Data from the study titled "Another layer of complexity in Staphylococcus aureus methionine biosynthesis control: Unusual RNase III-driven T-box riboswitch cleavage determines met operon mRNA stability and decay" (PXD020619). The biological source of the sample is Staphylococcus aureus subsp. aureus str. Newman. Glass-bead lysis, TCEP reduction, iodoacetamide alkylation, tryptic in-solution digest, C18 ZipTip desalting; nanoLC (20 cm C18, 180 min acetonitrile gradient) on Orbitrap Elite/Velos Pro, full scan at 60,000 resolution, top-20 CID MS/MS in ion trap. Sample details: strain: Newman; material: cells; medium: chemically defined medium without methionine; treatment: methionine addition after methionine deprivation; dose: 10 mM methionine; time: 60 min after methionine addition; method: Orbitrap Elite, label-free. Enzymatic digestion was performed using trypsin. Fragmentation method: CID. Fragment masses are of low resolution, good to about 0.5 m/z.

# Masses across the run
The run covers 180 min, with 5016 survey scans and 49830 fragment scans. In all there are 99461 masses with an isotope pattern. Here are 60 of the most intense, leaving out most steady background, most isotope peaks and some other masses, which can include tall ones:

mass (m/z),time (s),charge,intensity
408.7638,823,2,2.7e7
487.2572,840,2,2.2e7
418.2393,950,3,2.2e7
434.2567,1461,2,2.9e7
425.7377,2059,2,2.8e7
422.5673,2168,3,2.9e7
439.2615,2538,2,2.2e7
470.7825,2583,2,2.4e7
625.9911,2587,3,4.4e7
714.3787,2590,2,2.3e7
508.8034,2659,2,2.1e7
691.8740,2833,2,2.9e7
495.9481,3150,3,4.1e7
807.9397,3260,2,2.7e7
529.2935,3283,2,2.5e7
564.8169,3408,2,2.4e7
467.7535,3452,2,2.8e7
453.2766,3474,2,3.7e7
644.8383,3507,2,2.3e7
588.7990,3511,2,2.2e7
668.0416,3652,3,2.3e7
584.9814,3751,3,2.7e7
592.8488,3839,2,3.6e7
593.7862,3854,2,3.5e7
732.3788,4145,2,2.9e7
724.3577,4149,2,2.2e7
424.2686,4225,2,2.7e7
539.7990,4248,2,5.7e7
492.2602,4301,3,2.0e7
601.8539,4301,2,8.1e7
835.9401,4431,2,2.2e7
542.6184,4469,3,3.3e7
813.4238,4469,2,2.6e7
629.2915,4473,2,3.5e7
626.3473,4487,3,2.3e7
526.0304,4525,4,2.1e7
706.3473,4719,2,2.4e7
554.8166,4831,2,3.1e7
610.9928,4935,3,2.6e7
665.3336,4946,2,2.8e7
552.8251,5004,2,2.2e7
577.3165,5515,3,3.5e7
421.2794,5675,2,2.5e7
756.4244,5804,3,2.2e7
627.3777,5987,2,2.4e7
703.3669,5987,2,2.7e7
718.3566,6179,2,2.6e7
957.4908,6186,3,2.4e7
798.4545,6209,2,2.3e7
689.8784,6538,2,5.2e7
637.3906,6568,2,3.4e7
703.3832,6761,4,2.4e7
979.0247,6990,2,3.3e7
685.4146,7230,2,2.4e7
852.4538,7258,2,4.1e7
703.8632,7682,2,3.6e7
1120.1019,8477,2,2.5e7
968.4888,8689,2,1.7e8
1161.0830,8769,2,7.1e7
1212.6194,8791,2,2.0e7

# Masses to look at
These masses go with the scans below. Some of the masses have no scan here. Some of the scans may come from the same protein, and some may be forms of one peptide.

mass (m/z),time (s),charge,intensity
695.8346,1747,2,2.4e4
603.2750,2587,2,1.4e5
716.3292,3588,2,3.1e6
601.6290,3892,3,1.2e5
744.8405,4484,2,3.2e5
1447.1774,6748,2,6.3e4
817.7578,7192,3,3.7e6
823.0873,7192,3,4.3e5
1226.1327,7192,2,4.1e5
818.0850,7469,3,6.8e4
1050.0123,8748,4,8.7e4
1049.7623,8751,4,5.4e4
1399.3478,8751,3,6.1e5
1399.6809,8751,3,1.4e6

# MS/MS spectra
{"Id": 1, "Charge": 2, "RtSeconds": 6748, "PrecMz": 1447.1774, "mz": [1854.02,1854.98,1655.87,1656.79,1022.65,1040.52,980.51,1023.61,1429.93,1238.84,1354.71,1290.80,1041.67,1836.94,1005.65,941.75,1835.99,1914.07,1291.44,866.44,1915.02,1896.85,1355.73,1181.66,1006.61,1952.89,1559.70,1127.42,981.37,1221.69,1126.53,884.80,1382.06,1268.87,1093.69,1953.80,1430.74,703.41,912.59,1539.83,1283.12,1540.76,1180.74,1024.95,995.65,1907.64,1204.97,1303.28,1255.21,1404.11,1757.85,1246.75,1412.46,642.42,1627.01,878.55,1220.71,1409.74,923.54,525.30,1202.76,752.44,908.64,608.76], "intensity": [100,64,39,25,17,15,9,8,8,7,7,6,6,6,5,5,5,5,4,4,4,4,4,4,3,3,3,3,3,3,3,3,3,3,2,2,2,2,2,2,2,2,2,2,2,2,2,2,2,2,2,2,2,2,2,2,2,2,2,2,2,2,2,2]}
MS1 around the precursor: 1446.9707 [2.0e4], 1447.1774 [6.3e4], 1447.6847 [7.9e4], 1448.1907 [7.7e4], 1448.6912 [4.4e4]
Candidate peptides:
1. DVVATGVQNGVPTPGFSSSINYYDSYR (fairly high, 90%)
Identified fragments:
525.30,b6-H2O
642.42,b7
703.41,y5
752.44,b8-H2O
923.54,b10-H2O
980.51,y7
981.37,y7 iso1
1005.65,y18++
1022.65,b11-H2O
1040.52,b11
1041.67,b11 iso1
1093.69,y8
1126.53,y20++
1180.74,y9
1220.71,b13-H2O
1221.69,b13-NH3
1238.84,b13
1255.21,y23++
1290.80,y24++
1354.71,y11
1355.73,y11 iso1
1539.83,b16
1627.01,b17
1655.87,y14
1656.79,y14 iso1
1835.99,y16-H2O
1836.94,y16-NH3
1854.02,y16
1854.98,y16 iso1
1914.07,b20
1915.02,b20 iso1
1952.89,y17
1953.80,y17 iso1

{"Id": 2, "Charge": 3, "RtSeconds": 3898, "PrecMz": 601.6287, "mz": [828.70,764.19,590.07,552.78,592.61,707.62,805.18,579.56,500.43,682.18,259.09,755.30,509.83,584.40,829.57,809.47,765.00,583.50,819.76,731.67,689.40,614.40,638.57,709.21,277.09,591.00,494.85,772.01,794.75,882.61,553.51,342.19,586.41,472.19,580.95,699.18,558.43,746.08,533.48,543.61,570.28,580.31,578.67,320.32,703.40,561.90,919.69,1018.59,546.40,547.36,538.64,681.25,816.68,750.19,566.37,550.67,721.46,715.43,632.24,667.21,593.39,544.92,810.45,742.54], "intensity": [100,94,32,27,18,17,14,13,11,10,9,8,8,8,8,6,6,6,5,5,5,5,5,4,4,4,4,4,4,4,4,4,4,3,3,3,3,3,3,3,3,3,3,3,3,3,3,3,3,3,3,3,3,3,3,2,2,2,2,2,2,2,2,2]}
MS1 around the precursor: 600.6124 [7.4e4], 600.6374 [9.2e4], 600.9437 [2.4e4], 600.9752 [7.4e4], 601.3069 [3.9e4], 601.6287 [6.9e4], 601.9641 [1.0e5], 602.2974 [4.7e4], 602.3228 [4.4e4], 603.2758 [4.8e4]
Candidate peptides:
1. (cam)-KDKEGVFHTQWIEE (medium, 65%)
2. K(cam)DKEGVFHTQWIEE (very low, 15%)
3. KDKEGVFH(cam)TQWIEE (very low, 5%)
The doubt is over which residue is modified.
Identified fragments, assuming the first:
259.09,y2-H2O
277.09,y2
552.78,b13+++
707.62,b11++
764.19,b12++
805.18,y6
809.47,y13++
828.70,b13++

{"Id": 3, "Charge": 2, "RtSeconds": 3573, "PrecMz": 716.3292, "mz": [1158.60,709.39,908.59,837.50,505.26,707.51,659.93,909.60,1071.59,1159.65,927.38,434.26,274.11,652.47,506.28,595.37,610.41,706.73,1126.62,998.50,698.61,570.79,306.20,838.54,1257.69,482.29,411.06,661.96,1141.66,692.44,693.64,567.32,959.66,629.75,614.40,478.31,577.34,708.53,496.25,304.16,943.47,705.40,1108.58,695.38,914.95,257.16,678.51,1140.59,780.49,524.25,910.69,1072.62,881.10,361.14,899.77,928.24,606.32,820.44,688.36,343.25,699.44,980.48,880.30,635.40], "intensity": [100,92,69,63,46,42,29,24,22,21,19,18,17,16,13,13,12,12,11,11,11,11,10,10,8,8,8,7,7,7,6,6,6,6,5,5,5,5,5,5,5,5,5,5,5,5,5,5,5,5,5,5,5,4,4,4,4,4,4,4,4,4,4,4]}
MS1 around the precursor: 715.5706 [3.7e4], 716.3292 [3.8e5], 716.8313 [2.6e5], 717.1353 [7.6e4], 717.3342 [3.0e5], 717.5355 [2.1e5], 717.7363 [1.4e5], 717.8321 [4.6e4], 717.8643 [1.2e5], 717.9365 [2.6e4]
Candidate peptides:
1. IC(cam)SYAQGFAQMR (high, 99%)
Identified fragments:
274.11,b2
306.20,y2
343.25,b3-H2O
361.14,b3
434.26,y3
496.25,a4
505.26,y4
524.25,b4
567.32,a5
570.79,y10-H2O++
577.34,b5-H2O
595.37,b5
635.40,y5-NH3
652.47,y5
659.93,y11++
692.44,y6-NH3
695.38,a6
705.40,b6-H2O
707.51,precursor-H2O++
709.39,y6
780.49,b7
820.44,y7-NH3
837.50,y7
838.54,y7 iso1
908.59,y8
909.60,y8 iso1
927.38,b8
928.24,b8 iso1
980.48,b9-H2O
998.50,b9
1071.59,y9
1072.62,y9 iso1
1108.58,b10-H2O
1126.62,b10
1140.59,y10-H2O
1141.66,y10-NH3
1158.60,y10
1159.65,y10 iso1
1257.69,b11

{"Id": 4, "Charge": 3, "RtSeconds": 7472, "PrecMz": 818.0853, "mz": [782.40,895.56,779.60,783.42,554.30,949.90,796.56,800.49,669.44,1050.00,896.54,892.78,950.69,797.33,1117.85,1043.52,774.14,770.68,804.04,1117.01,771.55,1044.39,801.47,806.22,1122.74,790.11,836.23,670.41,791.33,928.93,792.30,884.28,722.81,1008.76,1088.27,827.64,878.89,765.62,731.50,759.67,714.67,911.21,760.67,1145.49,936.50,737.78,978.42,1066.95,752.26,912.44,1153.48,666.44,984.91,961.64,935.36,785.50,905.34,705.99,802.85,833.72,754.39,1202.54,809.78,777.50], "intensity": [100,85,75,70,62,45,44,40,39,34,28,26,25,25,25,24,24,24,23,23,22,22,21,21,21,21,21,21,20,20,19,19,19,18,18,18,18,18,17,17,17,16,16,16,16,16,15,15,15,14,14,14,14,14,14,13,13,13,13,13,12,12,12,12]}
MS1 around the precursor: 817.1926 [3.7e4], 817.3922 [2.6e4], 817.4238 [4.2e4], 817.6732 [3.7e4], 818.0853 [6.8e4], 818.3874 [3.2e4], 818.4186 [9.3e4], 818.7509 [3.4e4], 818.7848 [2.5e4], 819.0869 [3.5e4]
Candidate peptides:
1. IKDAYDNN(deam)PGLQNLLLDPYFK (low, 50%)
2. IKDAYDN(deam)NPGLQNLLLDPYFK (low, 40%)
The doubt is over which residue is modified.
Identified fragments, assuming the first:
554.30,y4
669.44,y5
670.41,y5 iso1
722.81,b13++
759.67,y13++
779.60,b14++
782.40,y6
836.23,b15++
892.78,b16++
895.56,y7
896.54,y7 iso1
935.36,b8
949.90,b17++
1008.76,y8
1122.74,y9
1202.54,b11

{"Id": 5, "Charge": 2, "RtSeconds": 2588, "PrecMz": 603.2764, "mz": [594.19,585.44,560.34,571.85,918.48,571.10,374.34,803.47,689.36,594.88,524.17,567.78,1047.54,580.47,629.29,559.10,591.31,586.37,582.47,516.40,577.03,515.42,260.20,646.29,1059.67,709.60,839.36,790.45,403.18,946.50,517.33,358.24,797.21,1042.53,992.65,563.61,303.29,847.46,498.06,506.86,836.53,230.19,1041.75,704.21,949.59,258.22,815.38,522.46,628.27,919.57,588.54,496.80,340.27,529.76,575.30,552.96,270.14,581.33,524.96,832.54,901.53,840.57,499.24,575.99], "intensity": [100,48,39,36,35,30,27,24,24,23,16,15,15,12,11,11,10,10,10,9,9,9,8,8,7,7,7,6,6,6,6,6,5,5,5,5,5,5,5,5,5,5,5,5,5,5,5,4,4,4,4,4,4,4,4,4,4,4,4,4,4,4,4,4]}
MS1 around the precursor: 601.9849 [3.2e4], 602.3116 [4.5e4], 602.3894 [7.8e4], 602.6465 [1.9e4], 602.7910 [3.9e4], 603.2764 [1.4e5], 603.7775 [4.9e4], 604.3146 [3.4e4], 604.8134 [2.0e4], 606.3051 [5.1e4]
Candidate peptides:
1. ASEDNEWNLK (high, 99%)
Identified fragments:
260.20,a3 or y2
270.14,b3-H2O
374.34,y3
403.18,b4
515.42,y8-H2O++
524.17,y8++
560.34,y4
567.78,y9++
594.19,precursor-H2O++
628.27,b6-H2O
629.29,b6-NH3
646.29,b6
689.36,y5
803.47,y6
815.38,b7-NH3
901.53,y7-NH3
918.48,y7
919.57,y7 iso1
946.50,b8
1042.53,b9-NH3
1047.54,y8

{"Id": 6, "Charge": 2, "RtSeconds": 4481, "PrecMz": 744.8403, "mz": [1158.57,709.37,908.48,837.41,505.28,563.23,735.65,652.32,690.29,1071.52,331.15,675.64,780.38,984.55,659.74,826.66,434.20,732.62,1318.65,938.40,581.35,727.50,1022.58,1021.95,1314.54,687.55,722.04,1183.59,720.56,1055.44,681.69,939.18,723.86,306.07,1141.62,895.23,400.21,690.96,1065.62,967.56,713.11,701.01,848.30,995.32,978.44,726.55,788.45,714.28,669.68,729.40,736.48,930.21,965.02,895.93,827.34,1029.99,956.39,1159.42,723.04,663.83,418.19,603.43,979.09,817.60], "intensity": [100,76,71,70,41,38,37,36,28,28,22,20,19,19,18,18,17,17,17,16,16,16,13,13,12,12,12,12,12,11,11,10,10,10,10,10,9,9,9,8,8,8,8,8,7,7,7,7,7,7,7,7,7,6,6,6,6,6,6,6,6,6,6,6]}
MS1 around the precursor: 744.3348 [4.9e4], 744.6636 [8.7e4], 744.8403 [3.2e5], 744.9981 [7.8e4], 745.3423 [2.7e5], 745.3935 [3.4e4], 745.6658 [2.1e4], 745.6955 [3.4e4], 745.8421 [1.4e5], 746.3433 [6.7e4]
Relative to scan 3, this peptide measures about 57.02 Da heavier. Shared peaks include that scan's y3, y4, y6, y7, y8, y9, y10 and y11++. Moved by the same mass: that scan's b2 to 331.15, b3 to 418.19, b4 to 581.35, b8 to 984.55, b9 to 1055.44.
Candidate peptides:
1. (cam)-IC(cam)SYAQGFAQMR (fairly high, 90%)
Identified fragments:
306.07,y2
331.15,b2
400.21,b3-H2O
418.19,b3
434.20,y3
505.28,y4
563.23,b4-H2O
581.35,b4
652.32,y5 or b5
659.74,y11++
709.37,y6
735.65,precursor-H2O++
780.38,b6
837.41,y7
908.48,y8
956.39,a8
984.55,b8
1055.44,b9
1071.52,y9
1141.62,y10-NH3
1158.57,y10
1159.42,y10 iso1
1183.59,b10
1314.54,b11
1318.65,y11

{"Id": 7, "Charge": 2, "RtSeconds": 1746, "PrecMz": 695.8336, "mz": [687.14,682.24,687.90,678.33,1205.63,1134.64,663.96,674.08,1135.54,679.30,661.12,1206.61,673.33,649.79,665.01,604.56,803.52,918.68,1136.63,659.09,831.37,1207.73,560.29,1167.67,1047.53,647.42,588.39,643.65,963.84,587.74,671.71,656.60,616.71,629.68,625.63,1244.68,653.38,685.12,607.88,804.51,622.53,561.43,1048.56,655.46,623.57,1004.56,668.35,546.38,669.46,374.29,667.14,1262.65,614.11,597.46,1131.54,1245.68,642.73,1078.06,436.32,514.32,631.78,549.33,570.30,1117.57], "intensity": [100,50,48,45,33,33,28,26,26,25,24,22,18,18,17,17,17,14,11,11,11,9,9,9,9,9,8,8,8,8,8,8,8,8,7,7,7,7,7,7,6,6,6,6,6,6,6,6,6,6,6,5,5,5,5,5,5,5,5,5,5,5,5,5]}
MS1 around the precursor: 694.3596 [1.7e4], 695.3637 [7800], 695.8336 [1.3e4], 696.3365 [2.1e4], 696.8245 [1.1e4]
Candidate peptides:
1. (cam)-KASEDNEWNLK (low, 40%)
2. K(cam)ASEDNEWNLK (very low, 20%)
The doubt is over which residue is modified.
Identified fragments, assuming the first:
374.29,y3
560.29,y4
570.30,b5-H2O
588.39,b5
687.14,precursor-H2O++
803.52,y6
804.51,y6 iso1
831.37,b7
918.68,y7
1047.53,y8
1048.56,y8 iso1
1117.57,y9-NH3
1131.54,b9
1134.64,y9
1135.54,y9 iso1
1205.63,y10
1206.61,y10 iso1
1244.68,b10
1245.68,b10 iso1

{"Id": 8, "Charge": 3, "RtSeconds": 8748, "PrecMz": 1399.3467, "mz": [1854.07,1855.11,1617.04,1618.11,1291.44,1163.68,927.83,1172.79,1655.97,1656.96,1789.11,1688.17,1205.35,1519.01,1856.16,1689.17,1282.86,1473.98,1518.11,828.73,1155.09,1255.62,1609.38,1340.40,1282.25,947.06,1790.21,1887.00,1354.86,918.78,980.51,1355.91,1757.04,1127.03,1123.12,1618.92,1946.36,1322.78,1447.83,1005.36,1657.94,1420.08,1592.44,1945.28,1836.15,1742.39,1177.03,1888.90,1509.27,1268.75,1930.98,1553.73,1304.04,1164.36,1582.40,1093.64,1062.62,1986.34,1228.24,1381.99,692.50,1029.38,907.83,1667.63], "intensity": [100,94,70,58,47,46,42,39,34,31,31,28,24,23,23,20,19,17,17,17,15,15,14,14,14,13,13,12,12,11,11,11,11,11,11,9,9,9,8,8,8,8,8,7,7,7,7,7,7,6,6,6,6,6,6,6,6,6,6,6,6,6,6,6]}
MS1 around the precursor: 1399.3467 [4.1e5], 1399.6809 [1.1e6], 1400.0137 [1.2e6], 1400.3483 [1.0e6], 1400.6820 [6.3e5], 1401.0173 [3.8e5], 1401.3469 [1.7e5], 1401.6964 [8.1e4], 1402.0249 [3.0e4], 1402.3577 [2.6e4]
Against scan 1, the neutral mass is about 1302.68 Da heavier. The peaks in common include scan 1's y7, y8, y11, y14 and y16. Shifted by that mass: scan 1's b7 to 1945.28 (b18 here).
Candidate peptides:
1. NIVTEYQDALRDVVATGVQNGVPTPGFSSSINYYDSYR (fairly high, 90%)
Identified fragments:
692.50,a6
828.73,y14++
927.83,y16++
980.51,y7
1062.62,y19++
1093.64,y8
1304.04,b11
1340.40,y25++
1354.86,y11
1355.91,y11 iso1
1617.04,b14
1618.11,b14 iso1
1655.97,y14
1656.96,y14 iso1
1688.17,b15
1689.17,b15 iso1
1757.04,y15
1789.11,b16
1790.21,b16 iso1
1836.15,y16-H2O
1854.07,y16
1855.11,y16 iso1
1945.28,b18
1946.36,b18 iso1

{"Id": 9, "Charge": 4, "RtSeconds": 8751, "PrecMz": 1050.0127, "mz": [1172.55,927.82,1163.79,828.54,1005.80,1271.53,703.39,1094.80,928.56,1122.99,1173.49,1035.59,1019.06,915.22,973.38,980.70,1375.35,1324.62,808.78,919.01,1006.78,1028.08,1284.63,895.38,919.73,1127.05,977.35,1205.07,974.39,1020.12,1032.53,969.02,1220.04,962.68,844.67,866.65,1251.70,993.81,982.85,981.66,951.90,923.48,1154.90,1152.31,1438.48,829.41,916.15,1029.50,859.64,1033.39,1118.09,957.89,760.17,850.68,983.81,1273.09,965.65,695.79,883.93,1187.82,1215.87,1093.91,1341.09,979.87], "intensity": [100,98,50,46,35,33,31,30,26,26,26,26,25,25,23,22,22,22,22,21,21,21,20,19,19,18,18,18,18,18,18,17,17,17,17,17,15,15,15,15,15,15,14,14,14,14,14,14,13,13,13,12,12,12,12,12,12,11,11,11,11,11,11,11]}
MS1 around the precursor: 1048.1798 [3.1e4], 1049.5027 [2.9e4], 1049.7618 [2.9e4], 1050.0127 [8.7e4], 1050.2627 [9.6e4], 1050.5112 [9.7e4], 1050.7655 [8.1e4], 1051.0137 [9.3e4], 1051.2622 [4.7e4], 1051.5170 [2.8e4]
Candidate peptides:
1. NIVTEYQDALRDVVATGVQN(deam)GVPTPGFSSSINYYDSYR (low, 45%)
2. NIVTEYQDALRDVVATGVQNGVPTPGFSSSINYYDSYR picked at isotope +1 (very low, 25%)
3. NIVTEYQDALRDVVATGVQNGVPTPGFSSSIN(deam)YYDSYR (very low, 5%)
4. NIVTEYQDALRDVVATGVQ(deam)NGVPTPGFSSSINYYDSYR (very low, 5%)
Identified fragments, assuming the first:
703.39,y5
828.54,y14++
844.67,b15++
923.48,b17++
927.82,y16++
1005.80,y18++
1094.80,b20++
1122.99,b21++
1127.05,y20++
1163.79,b22-H2O++
1172.55,b22++
1205.07,y22++
1271.53,b24++

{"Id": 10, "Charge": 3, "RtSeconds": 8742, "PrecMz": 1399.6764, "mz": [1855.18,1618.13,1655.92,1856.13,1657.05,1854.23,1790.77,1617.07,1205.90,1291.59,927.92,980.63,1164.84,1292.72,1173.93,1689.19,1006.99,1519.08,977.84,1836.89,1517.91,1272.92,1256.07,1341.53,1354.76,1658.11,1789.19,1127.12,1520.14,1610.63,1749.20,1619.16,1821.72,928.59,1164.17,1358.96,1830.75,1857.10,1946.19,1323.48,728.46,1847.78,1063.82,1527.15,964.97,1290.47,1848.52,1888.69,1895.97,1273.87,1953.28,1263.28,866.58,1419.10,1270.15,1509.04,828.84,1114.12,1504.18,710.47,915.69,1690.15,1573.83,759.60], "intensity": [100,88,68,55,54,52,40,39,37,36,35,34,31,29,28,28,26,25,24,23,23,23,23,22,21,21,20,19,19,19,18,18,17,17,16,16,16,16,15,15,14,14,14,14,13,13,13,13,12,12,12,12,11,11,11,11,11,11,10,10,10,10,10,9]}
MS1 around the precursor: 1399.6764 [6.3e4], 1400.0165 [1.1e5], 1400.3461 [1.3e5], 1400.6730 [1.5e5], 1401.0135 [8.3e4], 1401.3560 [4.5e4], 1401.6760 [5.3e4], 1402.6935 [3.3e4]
Against scan 8, the neutral mass is about 0.99 Da heavier. Shared peaks include scan 8's b14, b16, y7, y11, y14, y14++ and y16++.
Candidate peptides:
1. NIVTEYQDALRDVVATGVQN(deam)GVPTPGFSSSINYYDSYR (low, 50%)
2. NIVTEYQDALRDVVATGVQ(deam)NGVPTPGFSSSINYYDSYR (very low, 5%)
The doubt is over which residue is modified.
Identified fragments, assuming the first:
759.60,b13++
828.84,y14++
866.58,y6
927.92,y16++
980.63,y7
1127.12,y20++
1256.07,y23++
1291.59,y24++
1354.76,y11
1517.91,b13
1519.08,b13 iso1
1617.07,b14
1618.13,y30++
1655.92,y14
1657.05,y14 iso1
1789.19,b16

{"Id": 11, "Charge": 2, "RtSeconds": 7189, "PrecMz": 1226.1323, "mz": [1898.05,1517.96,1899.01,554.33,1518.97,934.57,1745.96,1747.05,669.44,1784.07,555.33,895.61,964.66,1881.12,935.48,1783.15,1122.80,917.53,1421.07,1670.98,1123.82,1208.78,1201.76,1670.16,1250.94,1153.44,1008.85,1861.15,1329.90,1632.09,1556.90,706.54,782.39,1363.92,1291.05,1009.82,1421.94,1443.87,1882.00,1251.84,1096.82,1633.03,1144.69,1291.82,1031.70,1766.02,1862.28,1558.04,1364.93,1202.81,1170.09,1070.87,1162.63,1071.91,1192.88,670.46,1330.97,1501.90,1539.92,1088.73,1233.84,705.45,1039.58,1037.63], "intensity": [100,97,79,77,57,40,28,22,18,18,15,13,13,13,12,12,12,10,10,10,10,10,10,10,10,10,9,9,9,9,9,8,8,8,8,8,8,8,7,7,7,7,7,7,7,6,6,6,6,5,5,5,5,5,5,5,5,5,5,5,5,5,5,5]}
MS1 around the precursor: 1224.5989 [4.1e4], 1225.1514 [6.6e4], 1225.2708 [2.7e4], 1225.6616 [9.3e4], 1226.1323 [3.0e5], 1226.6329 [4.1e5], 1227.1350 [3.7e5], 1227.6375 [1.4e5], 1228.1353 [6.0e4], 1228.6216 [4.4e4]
Candidate peptides:
1. IKDAYDNNPGLQNLLLDPYFK (high, 99%)
Identified fragments:
554.33,y4
555.33,y4 iso1
669.44,y5
670.46,y5 iso1
706.54,b6
782.39,y6
895.61,y7
917.53,b8-NH3
934.57,b8
935.48,b8 iso1
1008.85,y8
1031.70,b9
1088.73,b10
1096.82,y19-H2O++
1122.80,y9
1123.82,y9 iso1
1153.44,b20++
1201.76,b11
1202.81,b11 iso1
1233.84,y10-NH3
1250.94,y10
1251.84,y10 iso1
1329.90,b12
1330.97,b12 iso1
1363.92,y11
1364.93,y11 iso1
1421.07,y12
1421.94,y12 iso1
1443.87,b13
1517.96,y13
1518.97,y13 iso1
1539.92,b14-NH3
1556.90,b14
1558.04,b14 iso1
1632.09,y14
1633.03,y14 iso1
1670.16,b15
1670.98,b15 iso1
1745.96,y15
1747.05,y15 iso1
1766.02,b16-NH3
1783.15,b16
1861.15,y16
1862.28,y16 iso1
1881.12,b17-NH3
1882.00,b17-NH3 iso1
1898.05,b17
1899.01,b17 iso1

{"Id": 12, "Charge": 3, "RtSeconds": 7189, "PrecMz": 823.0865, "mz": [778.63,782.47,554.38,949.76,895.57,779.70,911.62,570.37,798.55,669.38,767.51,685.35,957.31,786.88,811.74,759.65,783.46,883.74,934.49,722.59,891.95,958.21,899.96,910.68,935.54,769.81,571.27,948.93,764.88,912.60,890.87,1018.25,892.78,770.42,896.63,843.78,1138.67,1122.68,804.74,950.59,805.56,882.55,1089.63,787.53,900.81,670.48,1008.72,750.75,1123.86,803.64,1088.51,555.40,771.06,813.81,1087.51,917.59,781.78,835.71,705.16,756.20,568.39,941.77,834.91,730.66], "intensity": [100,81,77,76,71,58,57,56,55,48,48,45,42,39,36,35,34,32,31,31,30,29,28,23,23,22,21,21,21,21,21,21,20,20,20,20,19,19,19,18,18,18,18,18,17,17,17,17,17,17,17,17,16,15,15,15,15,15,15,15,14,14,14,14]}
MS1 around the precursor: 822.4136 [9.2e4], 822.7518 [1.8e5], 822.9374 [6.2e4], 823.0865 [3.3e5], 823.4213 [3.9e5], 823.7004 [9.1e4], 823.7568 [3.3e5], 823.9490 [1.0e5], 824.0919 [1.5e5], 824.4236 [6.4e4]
Candidate peptides: not identified

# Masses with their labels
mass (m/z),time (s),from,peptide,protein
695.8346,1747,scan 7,(cam)-KASEDNEWNLK (only a guess),"gnd, if the peptide is right"
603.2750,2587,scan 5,ASEDNEWNLK,gnd
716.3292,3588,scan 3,IC(cam)SYAQGFAQMR,gnd
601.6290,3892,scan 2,(cam)-KDKEGVFHTQWIEE (site uncertain),gnd
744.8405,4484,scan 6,(cam)-IC(cam)SYAQGFAQMR,gnd
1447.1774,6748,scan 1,DVVATGVQNGVPTPGFSSSINYYDSYR,gnd
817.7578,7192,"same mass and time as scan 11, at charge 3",IKDAYDNNPGLQNLLLDPYFK,gnd
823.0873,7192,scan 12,unassigned,-
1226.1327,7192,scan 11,IKDAYDNNPGLQNLLLDPYFK,gnd
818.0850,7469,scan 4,IKDAYDNN(deam)PGLQNLLLDPYFK (site uncertain),gnd
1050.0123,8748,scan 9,NIVTEYQDALRDVVATGVQN(deam)GVPTPGFSSSINYYDSYR (modification uncertain),gnd
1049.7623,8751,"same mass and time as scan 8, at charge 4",NIVTEYQDALRDVVATGVQNGVPTPGFSSSINYYDSYR,gnd
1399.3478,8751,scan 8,NIVTEYQDALRDVVATGVQNGVPTPGFSSSINYYDSYR,gnd
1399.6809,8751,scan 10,NIVTEYQDALRDVVATGVQN(deam)GVPTPGFSSSINYYDSYR (uncertain),"gnd, if the peptide is right"

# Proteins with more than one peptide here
- Scans 1, 2, 3, 4, 5, 6, 8, 9 and 11: 6 peptides of 6-phosphogluconate dehydrogenase, decarboxylating (gnd, P63334). These scans cover residues 329-340, 342-351, 373-431 and 455-468 of its 468 residues. Scans 7 and 10 may belong here too.